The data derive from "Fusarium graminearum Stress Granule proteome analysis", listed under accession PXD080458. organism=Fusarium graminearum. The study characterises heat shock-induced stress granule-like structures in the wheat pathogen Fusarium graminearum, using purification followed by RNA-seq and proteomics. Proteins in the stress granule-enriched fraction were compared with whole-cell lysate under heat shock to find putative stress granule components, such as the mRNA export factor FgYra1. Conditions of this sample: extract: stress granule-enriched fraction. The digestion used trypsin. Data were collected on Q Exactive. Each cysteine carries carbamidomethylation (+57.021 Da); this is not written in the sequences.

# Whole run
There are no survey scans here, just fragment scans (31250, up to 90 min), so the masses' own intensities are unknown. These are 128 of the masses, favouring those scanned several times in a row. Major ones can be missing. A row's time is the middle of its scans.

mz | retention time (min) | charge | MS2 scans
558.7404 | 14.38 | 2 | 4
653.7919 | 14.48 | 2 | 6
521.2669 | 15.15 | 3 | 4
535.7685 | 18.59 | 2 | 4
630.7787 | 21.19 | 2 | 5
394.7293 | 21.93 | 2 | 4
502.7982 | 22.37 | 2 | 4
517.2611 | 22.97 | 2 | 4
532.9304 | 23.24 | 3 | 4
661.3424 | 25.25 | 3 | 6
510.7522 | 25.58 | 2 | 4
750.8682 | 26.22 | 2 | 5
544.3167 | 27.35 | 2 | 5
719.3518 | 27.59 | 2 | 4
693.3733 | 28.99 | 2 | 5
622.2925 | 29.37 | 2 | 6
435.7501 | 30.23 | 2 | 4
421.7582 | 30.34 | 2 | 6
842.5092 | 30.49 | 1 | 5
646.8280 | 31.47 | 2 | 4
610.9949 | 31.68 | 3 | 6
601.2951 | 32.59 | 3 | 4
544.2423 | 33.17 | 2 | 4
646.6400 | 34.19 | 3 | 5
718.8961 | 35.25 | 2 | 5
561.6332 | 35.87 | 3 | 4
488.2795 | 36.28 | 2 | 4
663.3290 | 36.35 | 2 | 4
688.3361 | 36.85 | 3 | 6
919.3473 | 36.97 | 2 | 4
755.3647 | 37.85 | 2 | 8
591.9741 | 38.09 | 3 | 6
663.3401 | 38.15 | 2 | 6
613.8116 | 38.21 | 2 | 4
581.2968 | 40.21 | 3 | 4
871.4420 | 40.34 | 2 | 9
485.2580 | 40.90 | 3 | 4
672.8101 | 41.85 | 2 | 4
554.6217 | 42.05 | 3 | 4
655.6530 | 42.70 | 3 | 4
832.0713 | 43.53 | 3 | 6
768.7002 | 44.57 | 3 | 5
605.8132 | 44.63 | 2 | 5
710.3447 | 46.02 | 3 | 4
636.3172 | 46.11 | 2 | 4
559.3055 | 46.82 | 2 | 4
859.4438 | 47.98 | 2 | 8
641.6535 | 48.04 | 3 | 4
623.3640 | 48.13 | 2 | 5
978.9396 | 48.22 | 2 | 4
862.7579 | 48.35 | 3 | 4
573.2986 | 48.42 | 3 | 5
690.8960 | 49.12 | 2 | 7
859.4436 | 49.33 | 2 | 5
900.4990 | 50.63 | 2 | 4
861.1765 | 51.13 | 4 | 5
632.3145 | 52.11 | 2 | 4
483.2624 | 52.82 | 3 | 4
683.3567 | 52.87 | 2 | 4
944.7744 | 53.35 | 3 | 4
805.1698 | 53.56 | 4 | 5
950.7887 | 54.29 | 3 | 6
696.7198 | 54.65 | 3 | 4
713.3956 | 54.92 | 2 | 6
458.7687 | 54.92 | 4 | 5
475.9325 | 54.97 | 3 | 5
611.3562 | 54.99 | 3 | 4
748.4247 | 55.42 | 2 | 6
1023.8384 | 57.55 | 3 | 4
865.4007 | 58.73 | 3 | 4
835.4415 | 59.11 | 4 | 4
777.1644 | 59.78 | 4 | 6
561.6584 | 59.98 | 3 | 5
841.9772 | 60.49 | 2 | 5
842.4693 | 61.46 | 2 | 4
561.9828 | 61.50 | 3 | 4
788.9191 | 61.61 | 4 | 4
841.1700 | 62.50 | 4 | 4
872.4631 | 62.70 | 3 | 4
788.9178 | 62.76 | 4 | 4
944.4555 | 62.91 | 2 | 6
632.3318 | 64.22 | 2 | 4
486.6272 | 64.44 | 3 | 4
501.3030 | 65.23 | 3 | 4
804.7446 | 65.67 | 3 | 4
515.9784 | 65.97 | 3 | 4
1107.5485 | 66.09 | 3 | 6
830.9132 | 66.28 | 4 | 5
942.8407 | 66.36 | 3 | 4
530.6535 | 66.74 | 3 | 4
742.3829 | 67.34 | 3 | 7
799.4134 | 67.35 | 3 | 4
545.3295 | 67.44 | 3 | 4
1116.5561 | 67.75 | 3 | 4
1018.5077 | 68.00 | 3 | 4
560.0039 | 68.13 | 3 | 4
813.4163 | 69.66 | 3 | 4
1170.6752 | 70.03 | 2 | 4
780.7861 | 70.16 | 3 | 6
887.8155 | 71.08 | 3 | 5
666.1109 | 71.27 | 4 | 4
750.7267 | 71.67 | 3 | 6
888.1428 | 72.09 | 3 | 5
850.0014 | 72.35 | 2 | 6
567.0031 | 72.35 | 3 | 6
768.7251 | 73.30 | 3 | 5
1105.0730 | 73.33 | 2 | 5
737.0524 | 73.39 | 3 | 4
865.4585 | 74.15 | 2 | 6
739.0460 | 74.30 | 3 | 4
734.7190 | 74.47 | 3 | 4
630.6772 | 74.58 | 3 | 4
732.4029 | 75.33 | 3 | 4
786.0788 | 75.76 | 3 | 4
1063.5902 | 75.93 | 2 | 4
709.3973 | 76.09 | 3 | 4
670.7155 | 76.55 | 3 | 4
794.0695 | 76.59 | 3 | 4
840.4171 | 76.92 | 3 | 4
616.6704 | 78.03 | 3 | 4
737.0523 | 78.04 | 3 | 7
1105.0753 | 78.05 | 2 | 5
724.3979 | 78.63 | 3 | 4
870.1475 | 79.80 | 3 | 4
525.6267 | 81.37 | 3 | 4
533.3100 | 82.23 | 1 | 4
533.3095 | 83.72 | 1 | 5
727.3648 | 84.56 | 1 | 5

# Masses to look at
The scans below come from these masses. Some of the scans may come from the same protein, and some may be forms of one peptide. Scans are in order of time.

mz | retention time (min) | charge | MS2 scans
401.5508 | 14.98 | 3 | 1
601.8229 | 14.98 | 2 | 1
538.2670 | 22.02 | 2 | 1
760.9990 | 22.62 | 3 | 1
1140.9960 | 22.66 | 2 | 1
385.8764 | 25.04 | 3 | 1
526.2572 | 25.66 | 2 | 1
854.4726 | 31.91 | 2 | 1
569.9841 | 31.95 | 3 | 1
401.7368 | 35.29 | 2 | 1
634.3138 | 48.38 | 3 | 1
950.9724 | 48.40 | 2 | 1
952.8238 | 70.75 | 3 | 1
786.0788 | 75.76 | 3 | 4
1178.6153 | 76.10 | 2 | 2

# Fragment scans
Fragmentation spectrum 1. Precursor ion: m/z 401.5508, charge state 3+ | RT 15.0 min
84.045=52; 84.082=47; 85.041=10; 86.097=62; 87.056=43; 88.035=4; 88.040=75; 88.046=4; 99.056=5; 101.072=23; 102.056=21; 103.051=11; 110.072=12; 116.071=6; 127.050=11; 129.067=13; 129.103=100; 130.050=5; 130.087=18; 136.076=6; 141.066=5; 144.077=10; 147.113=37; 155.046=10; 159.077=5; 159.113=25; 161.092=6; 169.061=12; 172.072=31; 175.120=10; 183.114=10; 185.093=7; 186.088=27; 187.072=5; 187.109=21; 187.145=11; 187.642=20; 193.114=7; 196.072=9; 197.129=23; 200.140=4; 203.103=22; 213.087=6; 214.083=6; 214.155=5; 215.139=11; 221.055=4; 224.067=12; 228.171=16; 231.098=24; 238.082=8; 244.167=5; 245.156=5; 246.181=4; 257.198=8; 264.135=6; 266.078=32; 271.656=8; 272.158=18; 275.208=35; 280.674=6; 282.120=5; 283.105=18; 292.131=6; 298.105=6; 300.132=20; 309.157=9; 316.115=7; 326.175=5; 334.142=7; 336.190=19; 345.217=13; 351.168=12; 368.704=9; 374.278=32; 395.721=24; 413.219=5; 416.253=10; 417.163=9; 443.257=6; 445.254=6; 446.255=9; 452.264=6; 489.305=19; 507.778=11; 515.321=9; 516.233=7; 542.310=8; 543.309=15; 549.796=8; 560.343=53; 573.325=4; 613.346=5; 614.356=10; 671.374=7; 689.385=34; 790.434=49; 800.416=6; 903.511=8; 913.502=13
Likeliest peptide: NGQITEADVKK
Posterior probability: 0.99
Runners-up: -
From: Acetyltransferase component of pyruvate dehydrogenase complex (FUG_LOCUS416559, A0A2H3GBH7, Gibberella zeae)
Ion assignments: 129.103 (y1-H2O) | 88.040 (Imm-D) | 86.097 (Imm-L/I) | 560.343 (y5) | 84.045 (Imm-E-H2O) | 790.434 (y7) | 84.082 (Imm-K-NH3) | 87.056 (a1) | 147.113 (y1) | 275.208 (y2) | 689.385 (y6) | 374.278 (y3) | 172.072 (b2) | 395.721 (y7^2) | 101.072 (Imm-Q) | 102.056 (Imm-E) | 300.132 (b3) | 187.642 (y3^2) | 489.305 (y4) | 336.190 (y6-H2O^2) | 130.087 (y1-NH3) | 283.105 (b3-NH3) | 272.158 (y5-NH3^2) | 507.778 (y9-NH3^2) | 155.046 (b2-NH3) | 144.077 (a2) | 417.163 (int. TEAD) | 903.511 (y8) | 257.198 (y2-H2O) | 316.115 (int. EAD) | 671.374 (y6-H2O) | 298.105 (int. EAD-H2O) | 280.674 (y5^2) | 452.264 (y8^2) | 443.257 (y8-H2O^2) | 282.120 (b3-H2O) | 413.219 (b4) | 245.156 (y4^2)

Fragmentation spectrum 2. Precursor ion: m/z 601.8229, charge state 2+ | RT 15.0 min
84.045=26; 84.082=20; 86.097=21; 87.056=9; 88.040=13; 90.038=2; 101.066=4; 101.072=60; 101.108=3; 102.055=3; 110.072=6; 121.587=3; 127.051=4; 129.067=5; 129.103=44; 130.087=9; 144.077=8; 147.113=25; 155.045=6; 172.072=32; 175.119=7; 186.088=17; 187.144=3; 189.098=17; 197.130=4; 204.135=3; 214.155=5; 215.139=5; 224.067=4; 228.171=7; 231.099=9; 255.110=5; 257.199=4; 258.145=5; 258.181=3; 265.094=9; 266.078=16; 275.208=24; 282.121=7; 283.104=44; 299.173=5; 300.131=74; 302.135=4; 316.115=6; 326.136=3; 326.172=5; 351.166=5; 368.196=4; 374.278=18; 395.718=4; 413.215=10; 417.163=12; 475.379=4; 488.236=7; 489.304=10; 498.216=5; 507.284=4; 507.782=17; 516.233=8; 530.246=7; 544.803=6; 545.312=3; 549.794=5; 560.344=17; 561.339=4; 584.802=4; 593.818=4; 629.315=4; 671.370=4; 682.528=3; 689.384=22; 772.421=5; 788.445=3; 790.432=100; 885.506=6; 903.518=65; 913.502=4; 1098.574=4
Same neutral mass as scan 1, in a different charge state and at about the same time. Shared peaks include scan 1's y2, y3, y4, y5, y6, y7, y7^2 and y8.
Likeliest peptide: NGQITEADVKK
Posterior probability: 0.99
Runners-up: -
From: Acetyltransferase component of pyruvate dehydrogenase complex (FUG_LOCUS416559, A0A2H3GBH7, Gibberella zeae)
Ion assignments: 790.432 (y7) | 300.131 (b3) | 903.518 (y8) | 101.072 (Imm-Q) | 129.103 (y1-H2O) | 283.104 (b3-NH3) | 172.072 (b2) | 84.045 (Imm-E-H2O) | 147.113 (y1) | 275.208 (y2) | 689.384 (y6) | 86.097 (Imm-L/I) | 84.082 (Imm-K-NH3) | 374.278 (y3) | 560.344 (y5) | 186.088 (int. GQ) | 507.782 (y9-NH3^2) | 88.040 (Imm-D) | 417.163 (int. TEAD) | 489.304 (y4) | 413.215 (b4) | 130.087 (y1-NH3) | 87.056 (a1) | 231.099 (int. TE) | 144.077 (a2) | 282.121 (b3-H2O) | 228.171 (int. VK) | 155.045 (b2-NH3) | 885.506 (y8-H2O) | 316.115 (int. EAD) | 544.803 (y10^2) | 299.173 (int. GQI) | 215.139 (int. IT) | 772.421 (y7-H2O) | 507.284 (y9-H2O^2) | 395.718 (y7^2) | 671.370 (y6-H2O) | 302.135 (int. TEA) | 197.130 (int. IT-H2O) | 257.199 (y2-H2O) | 187.144 (int. IT-CO) | 102.055 (Imm-E) | 258.181 (y2-NH3) | 101.108 (Imm-K)

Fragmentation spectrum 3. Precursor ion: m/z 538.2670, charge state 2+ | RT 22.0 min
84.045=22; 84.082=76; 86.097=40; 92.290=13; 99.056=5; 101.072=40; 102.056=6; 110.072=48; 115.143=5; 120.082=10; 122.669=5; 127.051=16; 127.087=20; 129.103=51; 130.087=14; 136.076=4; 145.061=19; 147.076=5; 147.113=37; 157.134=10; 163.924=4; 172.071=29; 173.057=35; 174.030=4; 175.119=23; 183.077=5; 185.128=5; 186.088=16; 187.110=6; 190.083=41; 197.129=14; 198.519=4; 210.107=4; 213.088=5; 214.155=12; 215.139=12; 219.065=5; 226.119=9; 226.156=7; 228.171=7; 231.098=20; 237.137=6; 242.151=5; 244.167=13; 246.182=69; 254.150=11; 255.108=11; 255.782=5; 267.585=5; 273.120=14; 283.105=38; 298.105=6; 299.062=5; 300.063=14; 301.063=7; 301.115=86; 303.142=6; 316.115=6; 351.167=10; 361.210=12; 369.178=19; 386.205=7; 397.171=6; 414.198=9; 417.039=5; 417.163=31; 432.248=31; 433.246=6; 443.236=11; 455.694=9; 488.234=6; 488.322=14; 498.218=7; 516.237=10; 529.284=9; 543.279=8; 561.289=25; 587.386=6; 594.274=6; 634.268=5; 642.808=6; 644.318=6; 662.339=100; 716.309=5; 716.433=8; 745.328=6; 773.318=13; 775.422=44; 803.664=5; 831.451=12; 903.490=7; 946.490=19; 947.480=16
Likeliest peptide: N[Deamidated]GQITEADVK
Posterior probability: 0.98
Runners-up: -
From: Acetyltransferase component of pyruvate dehydrogenase complex (FUG_LOCUS416559, A0A2H3GBH7, Gibberella zeae)
Ion assignments: 662.339 (y6) | 301.115 (b3) | 84.082 (Imm-K-NH3) | 246.182 (y2) | 129.103 (y1-H2O) | 775.422 (y7) | 101.072 (Imm-Q) | 86.097 (Imm-L/I) | 283.105 (b3-H2O) | 147.113 (y1) | 173.057 (b2) | 432.248 (y4) | 417.163 (int. TEAD) | 561.289 (y5) | 84.045 (Imm-E-H2O) | 231.098 (int. TE) | 145.061 (a2) | 186.088 (int. GQ) | 197.129 (int. IT-H2O) | 130.087 (y1-NH3) | 273.120 (a3) | 361.210 (y3) | 214.155 (int. QI-CO) | 215.139 (int. IT) | 443.236 (y8-H2O^2) | 414.198 (b4) | 543.279 (y5-H2O) | 386.205 (a4) | 498.218 (b5-NH3) | 228.171 (y2-H2O) | 903.490 (y8) | 316.115 (int. EAD) | 298.105 (int. EAD-H2O) | 102.056 (Imm-E) | 397.171 (b4-NH3) | 213.088 (int. TE-H2O) | 242.151 (int. QI)

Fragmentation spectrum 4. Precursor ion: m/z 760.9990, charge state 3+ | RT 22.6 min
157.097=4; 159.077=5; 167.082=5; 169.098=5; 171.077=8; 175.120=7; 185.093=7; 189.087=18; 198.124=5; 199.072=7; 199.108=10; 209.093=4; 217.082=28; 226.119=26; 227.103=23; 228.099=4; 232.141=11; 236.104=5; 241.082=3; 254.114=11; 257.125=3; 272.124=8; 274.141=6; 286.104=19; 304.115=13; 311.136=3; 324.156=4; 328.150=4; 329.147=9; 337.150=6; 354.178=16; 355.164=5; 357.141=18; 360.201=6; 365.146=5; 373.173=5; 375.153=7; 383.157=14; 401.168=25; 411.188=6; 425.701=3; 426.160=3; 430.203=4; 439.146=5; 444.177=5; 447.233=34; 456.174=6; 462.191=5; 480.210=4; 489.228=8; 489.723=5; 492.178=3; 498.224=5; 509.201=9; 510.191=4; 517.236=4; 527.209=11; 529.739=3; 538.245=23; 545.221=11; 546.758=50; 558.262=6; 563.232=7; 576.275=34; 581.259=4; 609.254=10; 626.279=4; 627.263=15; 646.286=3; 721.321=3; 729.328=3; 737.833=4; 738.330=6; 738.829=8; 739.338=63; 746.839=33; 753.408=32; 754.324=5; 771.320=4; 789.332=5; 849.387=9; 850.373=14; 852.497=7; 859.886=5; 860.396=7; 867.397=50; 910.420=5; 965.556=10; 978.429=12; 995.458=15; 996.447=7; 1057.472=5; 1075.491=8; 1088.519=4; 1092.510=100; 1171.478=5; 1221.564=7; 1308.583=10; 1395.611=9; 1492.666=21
Likeliest peptide: SESASTPEPSSEPQQYESQGR
Posterior probability: 0.99
Runners-up: -
From: Acetyltransferase component of pyruvate dehydrogenase complex (FUG_LOCUS416559, A0A2H3GBH7, Gibberella zeae)
Ion assignments: 1092.510 (y9) | 739.338 (y6) | 867.397 (y7) | 546.758 (y9^2) | 447.233 (y4) | 576.275 (y5) | 746.839 (y13^2) | 217.082 (b2) | 226.119 (int. PQ) | 401.168 (int. EPSS) | 538.245 (y9-NH3^2) | 227.103 (int. PE) | 1492.666 (y13) | 286.104 (b3-H2O) | 189.087 (a2) | 357.141 (b4-H2O) | 354.178 (int. PQQ) | 627.263 (int. PEPSSE) | 995.458 (y8) | 850.373 (y7-NH3) | 304.115 (b3) | 978.429 (y8-NH3) | 232.141 (y2) | 254.114 (int. PSS-H2O) | 545.221 (b6-H2O) | 1308.583 (y11) | 199.108 (int. TP) | 849.387 (y7-H2O) | 1395.611 (y12) | 1075.491 (y9-NH3) | 489.228 (y8-H2O^2) | 272.124 (int. PSS) | 738.829 (y13-NH3^2 13C) | 185.093 (int. PS) | 563.232 (b6) | 175.120 (y1) | 199.072 (b2-H2O) | 375.153 (b4) | 1221.564 (y10) | 738.330 (y13-NH3^2) | 558.262 (y5-H2O) | 337.150 (int. EPQ-H2O) | 360.201 (y3) | 411.188 (int. PEPS) | 489.723 (y8-NH3^2) | 159.077 (int. SA) | 355.164 (int. EPQ) | 789.332 (b8) | 1171.478 (b12-H2O) | 444.177 (b5-H2O) | 198.124 (int. PQ-CO) | 859.886 (y15^2) | 498.224 (int. PEPSS) | 910.420 (y16^2) | 167.082 (int. PS-H2O) | 328.150 (int. TPE) | 430.203 (y4-NH3) | 157.097 (int. PS-CO) | 737.833 (y13-H2O^2) | 324.156 (int. PEP) | 626.279 (int. PSSEPQ) | 771.320 (b8-H2O) | 209.093 (int. PE-H2O) | 646.286 (y11-NH3^2) | 257.125 (int. QQ)

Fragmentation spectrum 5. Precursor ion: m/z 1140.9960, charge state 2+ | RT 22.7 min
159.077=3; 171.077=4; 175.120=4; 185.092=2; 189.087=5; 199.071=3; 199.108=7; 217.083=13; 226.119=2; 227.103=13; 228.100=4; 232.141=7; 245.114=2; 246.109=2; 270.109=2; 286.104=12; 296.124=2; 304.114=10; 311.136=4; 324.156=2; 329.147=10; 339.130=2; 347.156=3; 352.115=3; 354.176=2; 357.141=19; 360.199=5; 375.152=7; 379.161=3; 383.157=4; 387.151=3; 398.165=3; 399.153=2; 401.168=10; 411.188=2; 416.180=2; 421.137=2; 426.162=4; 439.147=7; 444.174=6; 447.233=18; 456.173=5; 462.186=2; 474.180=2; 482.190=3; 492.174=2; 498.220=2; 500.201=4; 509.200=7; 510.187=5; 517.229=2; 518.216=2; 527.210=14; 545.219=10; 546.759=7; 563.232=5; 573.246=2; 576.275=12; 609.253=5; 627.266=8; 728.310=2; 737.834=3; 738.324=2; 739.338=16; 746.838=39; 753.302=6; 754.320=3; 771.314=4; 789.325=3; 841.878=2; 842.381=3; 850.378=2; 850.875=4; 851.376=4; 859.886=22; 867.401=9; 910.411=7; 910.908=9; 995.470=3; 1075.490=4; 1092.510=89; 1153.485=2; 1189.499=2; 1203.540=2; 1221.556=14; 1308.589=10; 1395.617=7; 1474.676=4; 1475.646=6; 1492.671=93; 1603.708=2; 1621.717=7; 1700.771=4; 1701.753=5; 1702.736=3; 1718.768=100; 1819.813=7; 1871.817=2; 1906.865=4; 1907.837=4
Same neutral mass as scan 4, in a different charge state and at about the same time. Recurring here: scan 4's y9, y10, y11, y12, y13, y13^2, y15^2 and y16^2.
Likeliest peptide: SESASTPEPSSEPQQYESQGR
Posterior probability: 0.99
Runners-up: -
From: Acetyltransferase component of pyruvate dehydrogenase complex (FUG_LOCUS416559, A0A2H3GBH7, Gibberella zeae)
Ion assignments: 1718.768 (y15) | 1492.671 (y13) | 1092.510 (y9) | 746.838 (y13^2) | 859.886 (y15^2) | 357.141 (b4-H2O) | 447.233 (y4) | 739.338 (y6) | 1221.556 (y10) | 227.103 (int. PE) | 217.083 (b2) | 286.104 (b3-H2O) | 576.275 (y5) | 1308.589 (y11) | 545.219 (b6-H2O) | 401.168 (int. EPSS) | 304.114 (b3) | 867.401 (y7) | 910.908 (y16^2 13C) | 627.266 (int. PEPSSE) | 1819.813 (y16) | 910.411 (y16^2) | 375.152 (b4) | 232.141 (y2) | 1621.717 (y14) | 199.108 (int. TP) | 1395.617 (y12) | 1475.646 (y13-NH3) | 444.174 (b5-H2O) | 189.087 (a2) | 1701.753 (y15-NH3) | 563.232 (b6) | 360.199 (y3) | 1700.771 (y15-H2O) | 851.376 (y15-NH3^2) | 771.314 (b8-H2O) | 1075.490 (y9-NH3) | 228.100 (int. SAS-H2O) | 850.875 (y15-H2O^2) | 175.120 (y1) | 159.077 (int. SA) | 199.071 (b2-H2O) | 789.325 (b8) | 347.156 (a4) | 737.834 (y13-H2O^2) | 738.324 (y13-NH3^2) | 185.092 (int. PS) | 1603.708 (y14-H2O) | 462.186 (b5) | 498.220 (int. PEPSS) | 411.188 (int. PEPS) | 354.176 (int. PQQ) | 850.378 (y7-NH3) | 324.156 (int. PEP) | 1203.540 (y10-H2O) | 1189.499 (b12) | 246.109 (int. SAS) | 226.119 (int. PQ)

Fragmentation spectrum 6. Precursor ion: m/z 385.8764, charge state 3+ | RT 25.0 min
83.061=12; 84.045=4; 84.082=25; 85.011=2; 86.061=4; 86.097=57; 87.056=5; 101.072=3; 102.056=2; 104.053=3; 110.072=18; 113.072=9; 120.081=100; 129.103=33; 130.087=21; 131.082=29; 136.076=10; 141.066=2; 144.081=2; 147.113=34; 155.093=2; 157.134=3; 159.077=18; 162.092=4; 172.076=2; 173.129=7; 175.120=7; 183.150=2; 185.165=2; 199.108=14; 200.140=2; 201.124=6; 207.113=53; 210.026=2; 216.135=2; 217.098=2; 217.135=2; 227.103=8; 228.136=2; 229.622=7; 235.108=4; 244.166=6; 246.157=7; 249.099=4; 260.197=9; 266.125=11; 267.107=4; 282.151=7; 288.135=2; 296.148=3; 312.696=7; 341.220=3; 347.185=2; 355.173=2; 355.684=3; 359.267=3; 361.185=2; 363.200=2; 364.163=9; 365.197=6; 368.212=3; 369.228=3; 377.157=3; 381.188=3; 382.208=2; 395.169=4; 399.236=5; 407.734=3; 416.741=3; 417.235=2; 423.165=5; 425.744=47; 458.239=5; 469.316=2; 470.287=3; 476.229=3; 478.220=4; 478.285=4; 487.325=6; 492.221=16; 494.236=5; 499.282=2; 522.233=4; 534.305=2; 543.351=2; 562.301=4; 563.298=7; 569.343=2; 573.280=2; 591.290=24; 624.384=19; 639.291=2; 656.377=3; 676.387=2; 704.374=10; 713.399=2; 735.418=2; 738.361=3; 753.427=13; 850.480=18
Likeliest peptide: ASFPEHQVIK
Posterior probability: 0.99
Runners-up: -
From: Acetyltransferase component of pyruvate dehydrogenase complex (FUG_LOCUS416559, A0A2H3GBH7, Gibberella zeae)
Ion assignments: 120.081 (Imm-F) | 86.097 (Imm-L/I) | 207.113 (int. SF-CO) | 425.744 (y7^2) | 147.113 (y1) | 129.103 (y1-H2O) | 131.082 (a2) | 84.082 (Imm-K-NH3) | 591.290 (int. PEHQV) | 130.087 (y1-NH3) | 624.384 (y5) | 110.072 (Imm-H) | 850.480 (y7) | 159.077 (b2) | 492.221 (int. PEHQ) | 199.108 (int. PE-CO) | 753.427 (y6) | 266.125 (int. HQ) | 704.374 (int. PEHQVI) | 260.197 (y2) | 364.163 (int. PEH) | 227.103 (int. PE) | 312.696 (y5^2) | 365.197 (int. HQV) | 244.166 (y4^2) | 487.325 (y4) | 494.236 (int. EHQV) | 235.108 (int. SF) | 395.169 (int. EHQ) | 84.045 (Imm-E-H2O) | 249.099 (int. EH-H2O) | 267.107 (int. EH) | 377.157 (int. EHQ-H2O) | 101.072 (Imm-Q) | 359.267 (y3) | 341.220 (int. QVI) | 368.212 (y6-H2O^2) | 416.741 (y7-H2O^2) | 217.098 (int. SF-H2O) | 469.316 (y4-H2O) | 499.282 (y8^2) | 102.056 (Imm-E) | 200.140 (int. QV-CO) | 735.418 (y6-H2O) | 141.066 (b2-H2O) | 228.136 (int. QV) | 288.135 (b3-H2O)

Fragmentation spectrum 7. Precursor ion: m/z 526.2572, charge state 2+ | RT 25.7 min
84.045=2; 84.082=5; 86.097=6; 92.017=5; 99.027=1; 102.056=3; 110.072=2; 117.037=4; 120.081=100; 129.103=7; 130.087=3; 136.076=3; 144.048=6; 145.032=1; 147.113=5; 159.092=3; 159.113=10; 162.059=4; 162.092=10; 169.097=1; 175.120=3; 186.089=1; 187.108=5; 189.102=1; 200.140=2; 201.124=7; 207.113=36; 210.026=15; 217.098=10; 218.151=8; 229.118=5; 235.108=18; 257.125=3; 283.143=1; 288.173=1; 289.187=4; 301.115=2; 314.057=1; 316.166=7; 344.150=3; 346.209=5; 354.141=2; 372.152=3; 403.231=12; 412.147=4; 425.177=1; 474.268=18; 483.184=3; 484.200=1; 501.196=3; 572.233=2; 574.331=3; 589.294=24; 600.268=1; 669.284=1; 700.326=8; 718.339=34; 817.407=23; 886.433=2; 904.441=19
Likeliest peptide: FSVEDAGGAAK
Posterior probability: 0.99
Runners-up: -
From: Acetyltransferase component of pyruvate dehydrogenase complex (FUG_LOCUS416559, A0A2H3GBH7, Gibberella zeae)
Ion assignments: 120.081 (Imm-F) | 207.113 (a2) | 718.339 (y8) | 589.294 (y7) | 817.407 (y9) | 904.441 (y10) | 474.268 (y6) | 235.108 (b2) | 403.231 (y5) | 159.113 (int. SV-CO) | 217.098 (b2-H2O) | 700.326 (y8-H2O) | 218.151 (y2) | 316.166 (b3-H2O) | 129.103 (y1-H2O) | 201.124 (y2-NH3) | 346.209 (y4) | 147.113 (y1) | 84.082 (Imm-K-NH3) | 187.108 (int. SV) | 229.118 (int. VE) | 289.187 (y3) | 257.125 (int. AGGA) | 130.087 (y1-NH3) | 102.056 (Imm-E) | 200.140 (y2-H2O) | 886.433 (y10-H2O) | 84.045 (Imm-E-H2O) | 301.115 (int. DAGG) | 186.089 (int. AGG) | 169.097 (int. SV-H2O)

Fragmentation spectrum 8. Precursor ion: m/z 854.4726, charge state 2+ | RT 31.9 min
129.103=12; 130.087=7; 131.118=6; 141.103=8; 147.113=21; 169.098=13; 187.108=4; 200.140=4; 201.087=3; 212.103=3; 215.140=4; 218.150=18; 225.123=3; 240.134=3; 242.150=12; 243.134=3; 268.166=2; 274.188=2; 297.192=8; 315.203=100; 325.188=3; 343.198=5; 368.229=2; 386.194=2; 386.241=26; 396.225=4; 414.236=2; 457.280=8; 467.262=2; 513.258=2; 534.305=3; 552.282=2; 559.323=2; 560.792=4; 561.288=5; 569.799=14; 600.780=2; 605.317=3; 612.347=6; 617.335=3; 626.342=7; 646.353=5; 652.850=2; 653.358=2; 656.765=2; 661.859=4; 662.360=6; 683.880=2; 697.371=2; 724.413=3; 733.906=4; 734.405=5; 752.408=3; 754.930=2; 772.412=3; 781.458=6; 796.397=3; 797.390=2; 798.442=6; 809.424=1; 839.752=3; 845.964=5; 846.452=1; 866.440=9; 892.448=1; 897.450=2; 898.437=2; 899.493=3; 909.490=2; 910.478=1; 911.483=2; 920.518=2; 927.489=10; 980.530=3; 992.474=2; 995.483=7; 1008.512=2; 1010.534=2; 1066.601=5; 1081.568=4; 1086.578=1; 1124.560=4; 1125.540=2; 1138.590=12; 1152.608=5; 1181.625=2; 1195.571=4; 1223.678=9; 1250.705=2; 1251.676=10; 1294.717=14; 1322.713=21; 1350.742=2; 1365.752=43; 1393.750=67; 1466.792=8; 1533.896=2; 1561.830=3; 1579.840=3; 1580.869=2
Likeliest peptide: LQTALDREPNIAAPAK
Posterior probability: 0.99
Runners-up: -
From: Acetyltransferase component of pyruvate dehydrogenase complex (FUG_LOCUS416559, A0A2H3GBH7, Gibberella zeae)
Ion assignments: 315.203 (y3) | 1393.750 (b13) | 1365.752 (y13) | 386.241 (y4) | 1322.713 (b12) | 147.113 (y1) | 218.150 (y2) | 1294.717 (y12) | 569.799 (b10^2) | 169.098 (int. AP) | 1138.590 (b10) | 242.150 (b2) | 129.103 (y1-H2O) | 1251.676 (b11) | 927.489 (b8) | 1223.678 (a11) | 457.280 (y5) | 297.192 (y3-H2O) | 1466.792 (y14) | 141.103 (int. AP-CO) | 130.087 (y1-NH3) | 626.342 (b11^2) | 798.442 (b7) | 781.458 (y8) | 662.360 (b12^2 13C) | 1066.601 (y10) | 343.198 (b3) | 561.288 (b10-NH3^2) | 734.405 (y14^2 13C) | 845.964 (precursor-NH3^2) | 396.225 (b4-H2O) | 560.792 (b10-H2O^2) | 661.859 (b12^2) | 733.906 (y14^2) | 200.140 (y2-H2O) | 1561.830 (b15) | 899.493 (a8) | 225.123 (b2-NH3) | 772.412 (b15-H2O^2) | 325.188 (b3-H2O) | 240.134 (int. AAP) | 212.103 (int. PN) | 617.335 (b11-H2O^2) | 467.262 (int. PNIAA) | 697.371 (b13^2) | 368.229 (y4-H2O) | 909.490 (b8-H2O) | 1181.625 (y11) | 653.358 (b12-H2O^2 13C) | 414.236 (b4) | 652.850 (b12-H2O^2)

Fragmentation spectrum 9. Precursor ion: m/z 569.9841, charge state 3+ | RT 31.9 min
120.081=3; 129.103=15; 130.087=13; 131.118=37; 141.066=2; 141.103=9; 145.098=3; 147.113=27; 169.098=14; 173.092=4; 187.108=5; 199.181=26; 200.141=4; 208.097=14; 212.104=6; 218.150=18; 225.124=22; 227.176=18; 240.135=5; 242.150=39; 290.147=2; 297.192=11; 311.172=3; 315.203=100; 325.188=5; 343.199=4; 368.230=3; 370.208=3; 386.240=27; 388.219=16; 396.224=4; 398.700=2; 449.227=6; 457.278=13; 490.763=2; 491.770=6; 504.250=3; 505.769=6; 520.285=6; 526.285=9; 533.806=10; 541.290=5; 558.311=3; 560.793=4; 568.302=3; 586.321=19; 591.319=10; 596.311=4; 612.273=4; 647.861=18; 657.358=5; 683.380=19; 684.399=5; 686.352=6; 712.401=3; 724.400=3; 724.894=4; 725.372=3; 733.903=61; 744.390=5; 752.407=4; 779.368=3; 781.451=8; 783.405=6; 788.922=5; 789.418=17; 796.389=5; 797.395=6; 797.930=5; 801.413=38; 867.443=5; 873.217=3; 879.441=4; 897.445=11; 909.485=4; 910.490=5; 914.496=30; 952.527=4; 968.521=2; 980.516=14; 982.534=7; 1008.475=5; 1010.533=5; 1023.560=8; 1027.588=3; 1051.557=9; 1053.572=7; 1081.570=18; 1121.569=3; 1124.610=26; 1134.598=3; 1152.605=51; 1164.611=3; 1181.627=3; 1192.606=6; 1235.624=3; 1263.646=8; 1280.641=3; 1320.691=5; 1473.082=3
Same neutral mass as scan 8, in a different charge state and at about the same time. The peaks in common include that scan's y1, y2, y3, y4, y5, y8, y11 and y14^2.
Likeliest peptide: LQTALDREPNIAAPAK
Posterior probability: 0.99
Runners-up: -
From: Acetyltransferase component of pyruvate dehydrogenase complex (FUG_LOCUS416559, A0A2H3GBH7, Gibberella zeae)
Ion assignments: 315.203 (y3) | 733.903 (y14^2) | 242.150 (b2) | 386.240 (y4) | 147.113 (y1) | 225.124 (b2-NH3) | 683.380 (y13^2) | 218.150 (y2) | 647.861 (y12^2) | 789.418 (y15-NH3^2) | 129.103 (y1-H2O) | 169.098 (int. AP) | 457.278 (y5) | 130.087 (y1-NH3) | 297.192 (y3-H2O) | 591.319 (y11^2) | 533.806 (y10^2) | 141.103 (int. AP-CO) | 781.451 (y8) | 212.104 (int. PN) | 684.399 (y7) | 797.930 (y15^2) | 325.188 (b3-H2O) | 788.922 (y15-H2O^2) | 240.135 (int. AAP) | 910.490 (b8-H2O 13C) | 396.224 (b4-H2O) | 200.141 (y2-H2O) | 909.485 (b8-H2O) | 343.199 (b3) | 724.894 (y14-H2O^2) | 560.793 (b10-H2O^2) | 173.092 (int. TA) | 1121.569 (b10-NH3) | 311.172 (int. AAPA) | 1181.627 (y11) | 368.230 (y4-H2O) | 1164.611 (y11-NH3) | 145.098 (int. TA-CO) | 370.208 (int. NIAA)
Probable co-eluting peptide: ILIGSAPTPSGK, charge 2, m/z 570.83; its peaks: 227.176 (b2) | 388.219 (y4) | 586.321 (y6) | 657.358 (y7) | 744.390 (y8) | 801.413 (y9) | 914.496 (y10)

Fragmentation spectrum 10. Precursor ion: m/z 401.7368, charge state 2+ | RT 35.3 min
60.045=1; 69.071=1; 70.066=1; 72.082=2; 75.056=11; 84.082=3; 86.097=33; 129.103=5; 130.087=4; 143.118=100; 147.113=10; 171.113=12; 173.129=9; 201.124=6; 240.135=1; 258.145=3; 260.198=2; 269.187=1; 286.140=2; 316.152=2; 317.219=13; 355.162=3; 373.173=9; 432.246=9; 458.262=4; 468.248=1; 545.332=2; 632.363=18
Likeliest peptide: GISIDGIK
Posterior probability: 0.99
Runners-up: -
From: Acetyltransferase component of pyruvate dehydrogenase complex (FUG_LOCUS416559, A0A2H3GBH7, Gibberella zeae)
Ion assignments: 143.118 (a2) | 86.097 (Imm-L/I) | 632.363 (y6) | 317.219 (y3) | 171.113 (b2) | 147.113 (y1) | 432.246 (y4) | 373.173 (int. SIDG) | 173.129 (int. IS-CO) | 201.124 (int. IS) | 129.103 (y1-H2O) | 130.087 (y1-NH3) | 84.082 (Imm-K-NH3) | 258.145 (b3) | 545.332 (y5) | 286.140 (int. IDG) | 260.198 (y2) | 316.152 (int. SID) | 60.045 (Imm-S) | 240.135 (b3-H2O) | 468.248 (b5-H2O)

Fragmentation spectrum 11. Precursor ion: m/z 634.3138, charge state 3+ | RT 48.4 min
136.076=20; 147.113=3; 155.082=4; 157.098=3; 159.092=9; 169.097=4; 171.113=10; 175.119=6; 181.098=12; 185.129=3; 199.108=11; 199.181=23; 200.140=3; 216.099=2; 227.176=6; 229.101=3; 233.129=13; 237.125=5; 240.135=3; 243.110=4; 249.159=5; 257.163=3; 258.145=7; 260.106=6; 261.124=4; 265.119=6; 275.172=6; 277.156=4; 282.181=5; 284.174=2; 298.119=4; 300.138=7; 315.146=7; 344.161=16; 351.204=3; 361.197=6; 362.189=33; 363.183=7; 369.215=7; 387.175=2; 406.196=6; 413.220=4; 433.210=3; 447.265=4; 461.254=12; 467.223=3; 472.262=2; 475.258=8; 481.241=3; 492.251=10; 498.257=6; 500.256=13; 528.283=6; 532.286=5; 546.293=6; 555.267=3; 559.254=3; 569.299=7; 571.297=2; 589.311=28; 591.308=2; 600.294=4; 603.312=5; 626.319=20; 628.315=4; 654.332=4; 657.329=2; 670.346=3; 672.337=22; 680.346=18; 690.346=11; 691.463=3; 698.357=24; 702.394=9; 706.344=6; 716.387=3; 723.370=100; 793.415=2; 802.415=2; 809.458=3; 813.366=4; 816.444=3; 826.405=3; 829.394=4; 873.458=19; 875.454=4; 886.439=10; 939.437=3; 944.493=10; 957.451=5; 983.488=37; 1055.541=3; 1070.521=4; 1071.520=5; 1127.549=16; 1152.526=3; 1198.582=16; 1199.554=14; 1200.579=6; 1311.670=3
Likeliest peptide: MPALSPTMQAGNIGAWQK
Posterior probability: 0.90
Runners-up: -
From: Acetyltransferase component of pyruvate dehydrogenase complex (FUG_LOCUS416559, A0A2H3GBH7, Gibberella zeae)
Ion assignments: 589.311 (y5) | 698.357 (b7) | 873.458 (y8) | 680.346 (b7-H2O) | 1199.554 (b12) | 500.256 (b5) | 461.254 (y3) | 944.493 (y9) | 702.394 (y6) | 159.092 (Imm-W) | 369.215 (int. PALS) | 258.145 (y2-NH3) | 315.146 (int. GAW) | 300.138 (b3) | 275.172 (y2) | 957.451 (b9) | 532.286 (y4) | 282.181 (int. PAL) | 829.394 (b8) | 413.220 (b4) | 628.315 (precursor-H2O^3) | 243.110 (int. AGN) | 229.101 (b2) | 1055.541 (y10-NH3) | 939.437 (b9-H2O) | 816.444 (y7) | 147.113 (y1) | 257.163 (y2-H2O) | 472.262 (a5)
Probable co-eluting peptide: LLPTYLAGSPYPGAHWR, charge 3, m/z 633.67; its peaks: 175.119 (y1) | 227.176 (b2) | 361.197 (y2) | 498.257 (y3) | 569.299 (y4) | 626.319 (y5) | 723.370 (y6) | 886.439 (y7) | 983.488 (y8) | 1070.521 (y9) | 1198.582 (y11)

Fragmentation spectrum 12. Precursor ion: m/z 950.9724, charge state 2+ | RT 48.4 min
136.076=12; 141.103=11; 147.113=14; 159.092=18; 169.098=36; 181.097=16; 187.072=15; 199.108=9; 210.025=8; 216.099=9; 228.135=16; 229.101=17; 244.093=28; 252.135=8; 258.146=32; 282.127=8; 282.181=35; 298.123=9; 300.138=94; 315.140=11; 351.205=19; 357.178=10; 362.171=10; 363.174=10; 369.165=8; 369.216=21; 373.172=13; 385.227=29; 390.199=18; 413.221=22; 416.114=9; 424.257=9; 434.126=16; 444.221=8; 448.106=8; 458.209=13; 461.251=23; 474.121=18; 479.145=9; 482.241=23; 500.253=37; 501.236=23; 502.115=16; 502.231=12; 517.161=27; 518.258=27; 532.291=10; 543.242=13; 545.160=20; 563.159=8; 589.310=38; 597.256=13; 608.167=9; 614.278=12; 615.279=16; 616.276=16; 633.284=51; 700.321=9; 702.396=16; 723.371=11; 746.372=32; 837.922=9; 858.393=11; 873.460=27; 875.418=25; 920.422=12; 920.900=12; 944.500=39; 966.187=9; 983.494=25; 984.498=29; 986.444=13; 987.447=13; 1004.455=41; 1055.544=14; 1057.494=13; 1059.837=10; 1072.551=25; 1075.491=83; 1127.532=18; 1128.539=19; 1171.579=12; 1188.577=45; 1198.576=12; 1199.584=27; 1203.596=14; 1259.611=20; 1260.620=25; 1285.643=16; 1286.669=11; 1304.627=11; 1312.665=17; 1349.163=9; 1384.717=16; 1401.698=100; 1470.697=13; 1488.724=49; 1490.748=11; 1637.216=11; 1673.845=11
The same neutral mass as scan 11, at another charge and at about the same time. The peaks in common include scan 11's b5, y1, y3, y4, y5, y6, y8 and y9.
Likeliest peptide: MPALSPTMQAGNIGAWQK
Posterior probability: 0.99
Runners-up: -
From: Acetyltransferase component of pyruvate dehydrogenase complex (FUG_LOCUS416559, A0A2H3GBH7, Gibberella zeae)
Ion assignments: 1401.698 (y13) | 300.138 (b3) | 1488.724 (y14) | 944.500 (y9) | 589.310 (y5) | 500.253 (b5) | 282.181 (int. PAL) | 258.146 (y2-NH3) | 385.227 (a4) | 873.460 (y8) | 1072.551 (y10) | 482.241 (b5-H2O) | 461.251 (y3) | 413.221 (b4) | 369.216 (int. PALS) | 159.092 (Imm-W) | 229.101 (b2) | 702.396 (y6) | 1203.596 (y11) | 1055.544 (y10-NH3) | 147.113 (y1) | 458.209 (int. PTMQ) | 1304.627 (y12) | 532.291 (y4) | 282.127 (b3-H2O) | 444.221 (y3-NH3)

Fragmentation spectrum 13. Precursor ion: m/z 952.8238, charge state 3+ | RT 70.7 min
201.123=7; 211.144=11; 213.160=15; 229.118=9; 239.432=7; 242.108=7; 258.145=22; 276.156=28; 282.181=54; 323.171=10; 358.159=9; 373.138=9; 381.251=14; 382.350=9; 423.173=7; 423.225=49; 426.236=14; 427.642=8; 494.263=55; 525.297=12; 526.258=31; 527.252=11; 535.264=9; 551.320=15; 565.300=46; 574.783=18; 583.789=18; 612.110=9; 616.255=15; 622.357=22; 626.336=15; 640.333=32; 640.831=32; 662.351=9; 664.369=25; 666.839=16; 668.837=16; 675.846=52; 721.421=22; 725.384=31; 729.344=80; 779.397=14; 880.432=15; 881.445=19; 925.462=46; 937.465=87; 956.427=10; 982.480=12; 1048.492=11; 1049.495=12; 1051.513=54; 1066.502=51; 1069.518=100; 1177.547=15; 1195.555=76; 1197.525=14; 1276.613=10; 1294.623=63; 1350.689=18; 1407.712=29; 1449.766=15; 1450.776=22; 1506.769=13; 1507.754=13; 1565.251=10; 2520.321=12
Likeliest peptide: DAGEKDIPVGSPIAVLVEEGTDVAAFEK
Posterior probability: 0.99
Runners-up: -
From: Acetyltransferase component of pyruvate dehydrogenase complex (FUG_LOCUS416559, A0A2H3GBH7, Gibberella zeae)
Ion assignments: 1069.518 (b11) | 937.465 (y9) | 729.344 (b7) | 1195.555 (y11) | 1294.623 (y12) | 494.263 (y4) | 282.181 (int. PIA) | 1051.513 (b11-H2O) | 675.846 (b14^2) | 1066.502 (y10) | 423.225 (y3) | 925.462 (b9) | 565.300 (y5) | 640.831 (b13^2 13C) | 640.333 (b13^2) | 725.384 (b15^2) | 526.258 (b11-H2O^2) | 1407.712 (y13) | 276.156 (y2) | 664.369 (y6) | 1450.776 (b15 13C) | 258.145 (y2-H2O) | 574.783 (b12-H2O^2) | 583.789 (b12^2) | 1350.689 (b14) | 666.839 (b14-H2O^2) | 551.320 (int. PVGSPI) | 1449.766 (b15) | 1177.547 (y11-H2O) | 616.255 (b6) | 880.432 (y8) | 213.160 (int. VL) | 779.397 (y7) | 381.251 (int. PIAV) | 1506.769 (y14) | 1049.495 (y10-NH3) | 982.480 (b10) | 1048.492 (y10-H2O) | 211.144 (int. IP) | 1276.613 (y12-H2O) | 358.159 (int. VEE) | 535.264 (b11^2) | 373.138 (b4) | 229.118 (int. DI) | 201.123 (int. DI-CO)

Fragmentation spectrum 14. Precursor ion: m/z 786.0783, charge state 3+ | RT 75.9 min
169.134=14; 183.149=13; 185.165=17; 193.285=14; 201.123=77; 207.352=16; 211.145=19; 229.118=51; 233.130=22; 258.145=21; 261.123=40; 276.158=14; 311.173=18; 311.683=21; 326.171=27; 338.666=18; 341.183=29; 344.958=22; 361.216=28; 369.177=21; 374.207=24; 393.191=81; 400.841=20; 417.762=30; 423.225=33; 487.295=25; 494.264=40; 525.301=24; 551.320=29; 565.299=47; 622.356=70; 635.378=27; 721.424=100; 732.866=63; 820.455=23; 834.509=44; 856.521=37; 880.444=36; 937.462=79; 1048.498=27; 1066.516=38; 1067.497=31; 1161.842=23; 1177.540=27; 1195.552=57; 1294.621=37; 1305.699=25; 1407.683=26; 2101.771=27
Compared with scan 13, the neutral mass is about 500.24 Da lighter. Shared peaks include that scan's y3, y4, y5, y8, y9, y10, y11 and y12.
Likeliest peptide: DIPVGSPIAVLVEEGTDVAAFEK
Posterior probability: 0.99
Runners-up: -
From: Acetyltransferase component of pyruvate dehydrogenase complex (FUG_LOCUS416559, A0A2H3GBH7, Gibberella zeae)
Ion assignments: 937.462 (y9) | 201.123 (a2) | 1195.552 (y11) | 229.118 (b2) | 565.299 (y5) | 494.264 (y4) | 1066.516 (y10) | 1294.621 (y12) | 880.444 (y8) | 423.225 (y3) | 341.183 (int. PVGS) | 551.320 (int. PVGSPI) | 1177.540 (y11-H2O) | 326.171 (b3) | 1048.498 (y10-H2O) | 258.145 (y2-H2O) | 276.158 (y2)

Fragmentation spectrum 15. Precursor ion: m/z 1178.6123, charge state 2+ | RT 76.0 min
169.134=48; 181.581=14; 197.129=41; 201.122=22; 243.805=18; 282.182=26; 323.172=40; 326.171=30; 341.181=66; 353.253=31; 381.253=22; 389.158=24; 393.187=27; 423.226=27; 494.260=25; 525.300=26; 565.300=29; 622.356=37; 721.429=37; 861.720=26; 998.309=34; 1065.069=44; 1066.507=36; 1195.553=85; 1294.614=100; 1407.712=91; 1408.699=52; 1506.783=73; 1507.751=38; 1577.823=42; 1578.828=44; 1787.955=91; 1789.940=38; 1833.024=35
The same neutral mass as scan 14, in a different charge state and at about the same time. The peaks in common include that scan's b3, y3, y4, y5, y10, y11 and y12.
Likeliest peptide: DIPVGSPIAVLVEEGTDVAAFEK
Posterior probability: 0.99
Runners-up: -
From: Acetyltransferase component of pyruvate dehydrogenase complex (FUG_LOCUS416559, A0A2H3GBH7, Gibberella zeae)
Ion assignments: 1294.614 (y12) | 1787.955 (y17) | 1407.712 (y13) | 1195.553 (y11) | 1506.783 (y14) | 341.181 (int. PVGS) | 169.134 (int. PV-CO) | 1578.828 (b16 13C) | 1577.823 (b16) | 197.129 (int. PV) | 1066.507 (y10) | 326.171 (b3) | 565.300 (y5) | 423.226 (y3) | 282.182 (int. PIA) | 494.260 (y4) | 201.122 (a2) | 381.253 (int. PIAV)

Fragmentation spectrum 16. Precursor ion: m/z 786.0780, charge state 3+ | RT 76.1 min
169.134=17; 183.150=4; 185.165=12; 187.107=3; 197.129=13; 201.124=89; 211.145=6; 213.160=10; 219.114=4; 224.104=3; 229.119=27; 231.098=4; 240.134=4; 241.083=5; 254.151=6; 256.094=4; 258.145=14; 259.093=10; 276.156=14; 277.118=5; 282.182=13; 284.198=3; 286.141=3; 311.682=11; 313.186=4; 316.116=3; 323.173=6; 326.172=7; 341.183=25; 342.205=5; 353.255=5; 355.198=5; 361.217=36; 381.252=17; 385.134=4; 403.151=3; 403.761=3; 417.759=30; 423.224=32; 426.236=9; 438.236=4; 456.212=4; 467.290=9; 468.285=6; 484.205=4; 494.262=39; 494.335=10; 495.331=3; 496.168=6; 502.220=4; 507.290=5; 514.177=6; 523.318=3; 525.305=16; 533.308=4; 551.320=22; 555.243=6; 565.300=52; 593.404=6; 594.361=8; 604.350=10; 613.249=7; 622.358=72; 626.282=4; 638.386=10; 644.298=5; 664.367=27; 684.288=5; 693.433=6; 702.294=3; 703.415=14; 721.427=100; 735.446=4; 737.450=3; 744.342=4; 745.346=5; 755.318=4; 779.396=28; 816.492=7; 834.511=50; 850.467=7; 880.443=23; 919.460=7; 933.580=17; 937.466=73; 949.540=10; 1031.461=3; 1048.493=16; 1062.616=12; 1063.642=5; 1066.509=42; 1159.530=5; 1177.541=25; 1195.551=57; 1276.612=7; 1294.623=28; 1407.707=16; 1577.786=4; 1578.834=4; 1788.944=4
Same precursor as scan 14 and at about the same time. Shared peaks include that scan's y3, y4, y5, y8, y9, y10, y11 and y12.
Likeliest peptide: DIPVGSPIAVLVEEGTDVAAFEK
Posterior probability: 0.99
Runners-up: -
From: Acetyltransferase component of pyruvate dehydrogenase complex (FUG_LOCUS416559, A0A2H3GBH7, Gibberella zeae)
Ion assignments: 201.124 (a2) | 937.466 (y9) | 1195.551 (y11) | 565.300 (y5) | 1066.509 (y10) | 494.262 (y4) | 423.224 (y3) | 779.396 (y7) | 1294.623 (y12) | 664.367 (y6) | 229.119 (b2) | 341.183 (int. PVGS) | 1177.541 (y11-H2O) | 880.443 (y8) | 551.320 (int. PVGSPI) | 169.134 (int. PV-CO) | 381.252 (int. PIAV) | 1048.493 (y10-H2O) | 1407.707 (y13) | 258.145 (y2-H2O) | 276.156 (y2) | 282.182 (int. PIA) | 197.129 (int. PV) | 185.165 (int. VL-CO) | 1062.616 (b11) | 949.540 (b10) | 259.093 (int. EE) | 494.335 (int. PIAVL) | 213.160 (int. VL) | 919.460 (y9-H2O) | 326.172 (b3) | 1276.612 (y12-H2O) | 850.467 (b9) | 254.151 (int. PVG) | 211.145 (int. IP) | 593.404 (int. PIAVLV) | 355.198 (int. GSPI) | 241.083 (int. EE-H2O) | 342.205 (int. LVE) | 277.118 (int. FE) | 183.150 (int. IP-CO) | 219.114 (int. AF) | 231.098 (int. EE-CO) | 438.236 (int. PVGSP) | 284.198 (int. IAV) | 286.141 (int. DVA) | 316.116 (int. EEG)

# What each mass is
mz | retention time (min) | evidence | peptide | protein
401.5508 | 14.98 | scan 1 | NGQITEADVKK | Acetyltransferase component of pyruvate dehydrogenase complex (A0A2H3GBH7)
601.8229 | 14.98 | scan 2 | NGQITEADVKK | Acetyltransferase component of pyruvate dehydrogenase complex (A0A2H3GBH7)
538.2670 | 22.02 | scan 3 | N[Deamidated]GQITEADVK | Acetyltransferase component of pyruvate dehydrogenase complex (A0A2H3GBH7)
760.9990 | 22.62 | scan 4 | SESASTPEPSSEPQQYESQGR | Acetyltransferase component of pyruvate dehydrogenase complex (A0A2H3GBH7)
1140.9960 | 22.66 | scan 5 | SESASTPEPSSEPQQYESQGR | Acetyltransferase component of pyruvate dehydrogenase complex (A0A2H3GBH7)
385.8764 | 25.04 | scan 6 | ASFPEHQVIK | Acetyltransferase component of pyruvate dehydrogenase complex (A0A2H3GBH7)
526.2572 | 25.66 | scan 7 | FSVEDAGGAAK | Acetyltransferase component of pyruvate dehydrogenase complex (A0A2H3GBH7)
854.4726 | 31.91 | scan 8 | LQTALDREPNIAAPAK | Acetyltransferase component of pyruvate dehydrogenase complex (A0A2H3GBH7)
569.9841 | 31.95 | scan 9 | LQTALDREPNIAAPAK | Acetyltransferase component of pyruvate dehydrogenase complex (A0A2H3GBH7)
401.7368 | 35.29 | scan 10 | GISIDGIK | Acetyltransferase component of pyruvate dehydrogenase complex (A0A2H3GBH7)
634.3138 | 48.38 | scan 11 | MPALSPTMQAGNIGAWQK | Acetyltransferase component of pyruvate dehydrogenase complex (A0A2H3GBH7)
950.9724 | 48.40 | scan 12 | MPALSPTMQAGNIGAWQK | Acetyltransferase component of pyruvate dehydrogenase complex (A0A2H3GBH7)
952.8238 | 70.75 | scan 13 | DAGEKDIPVGSPIAVLVEEGTDVAAFEK | Acetyltransferase component of pyruvate dehydrogenase complex (A0A2H3GBH7)
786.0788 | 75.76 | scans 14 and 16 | DIPVGSPIAVLVEEGTDVAAFEK | Acetyltransferase component of pyruvate dehydrogenase complex (A0A2H3GBH7)
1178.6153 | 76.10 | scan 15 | DIPVGSPIAVLVEEGTDVAAFEK | Acetyltransferase component of pyruvate dehydrogenase complex (A0A2H3GBH7)

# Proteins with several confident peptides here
- Scans 1, 2, 3, 4, 5, 6, 7, 8, 9, 10, 11, 12, 13, 14, 15 and 16: 10 peptides of Acetyltransferase component of pyruvate dehydrogenase complex (FUG_LOCUS416559, A0A2H3GBH7, Gibberella zeae). These scans cover residues 31-58, 96-134, 147-183, 190-197 and 202-212 of its 456 residues.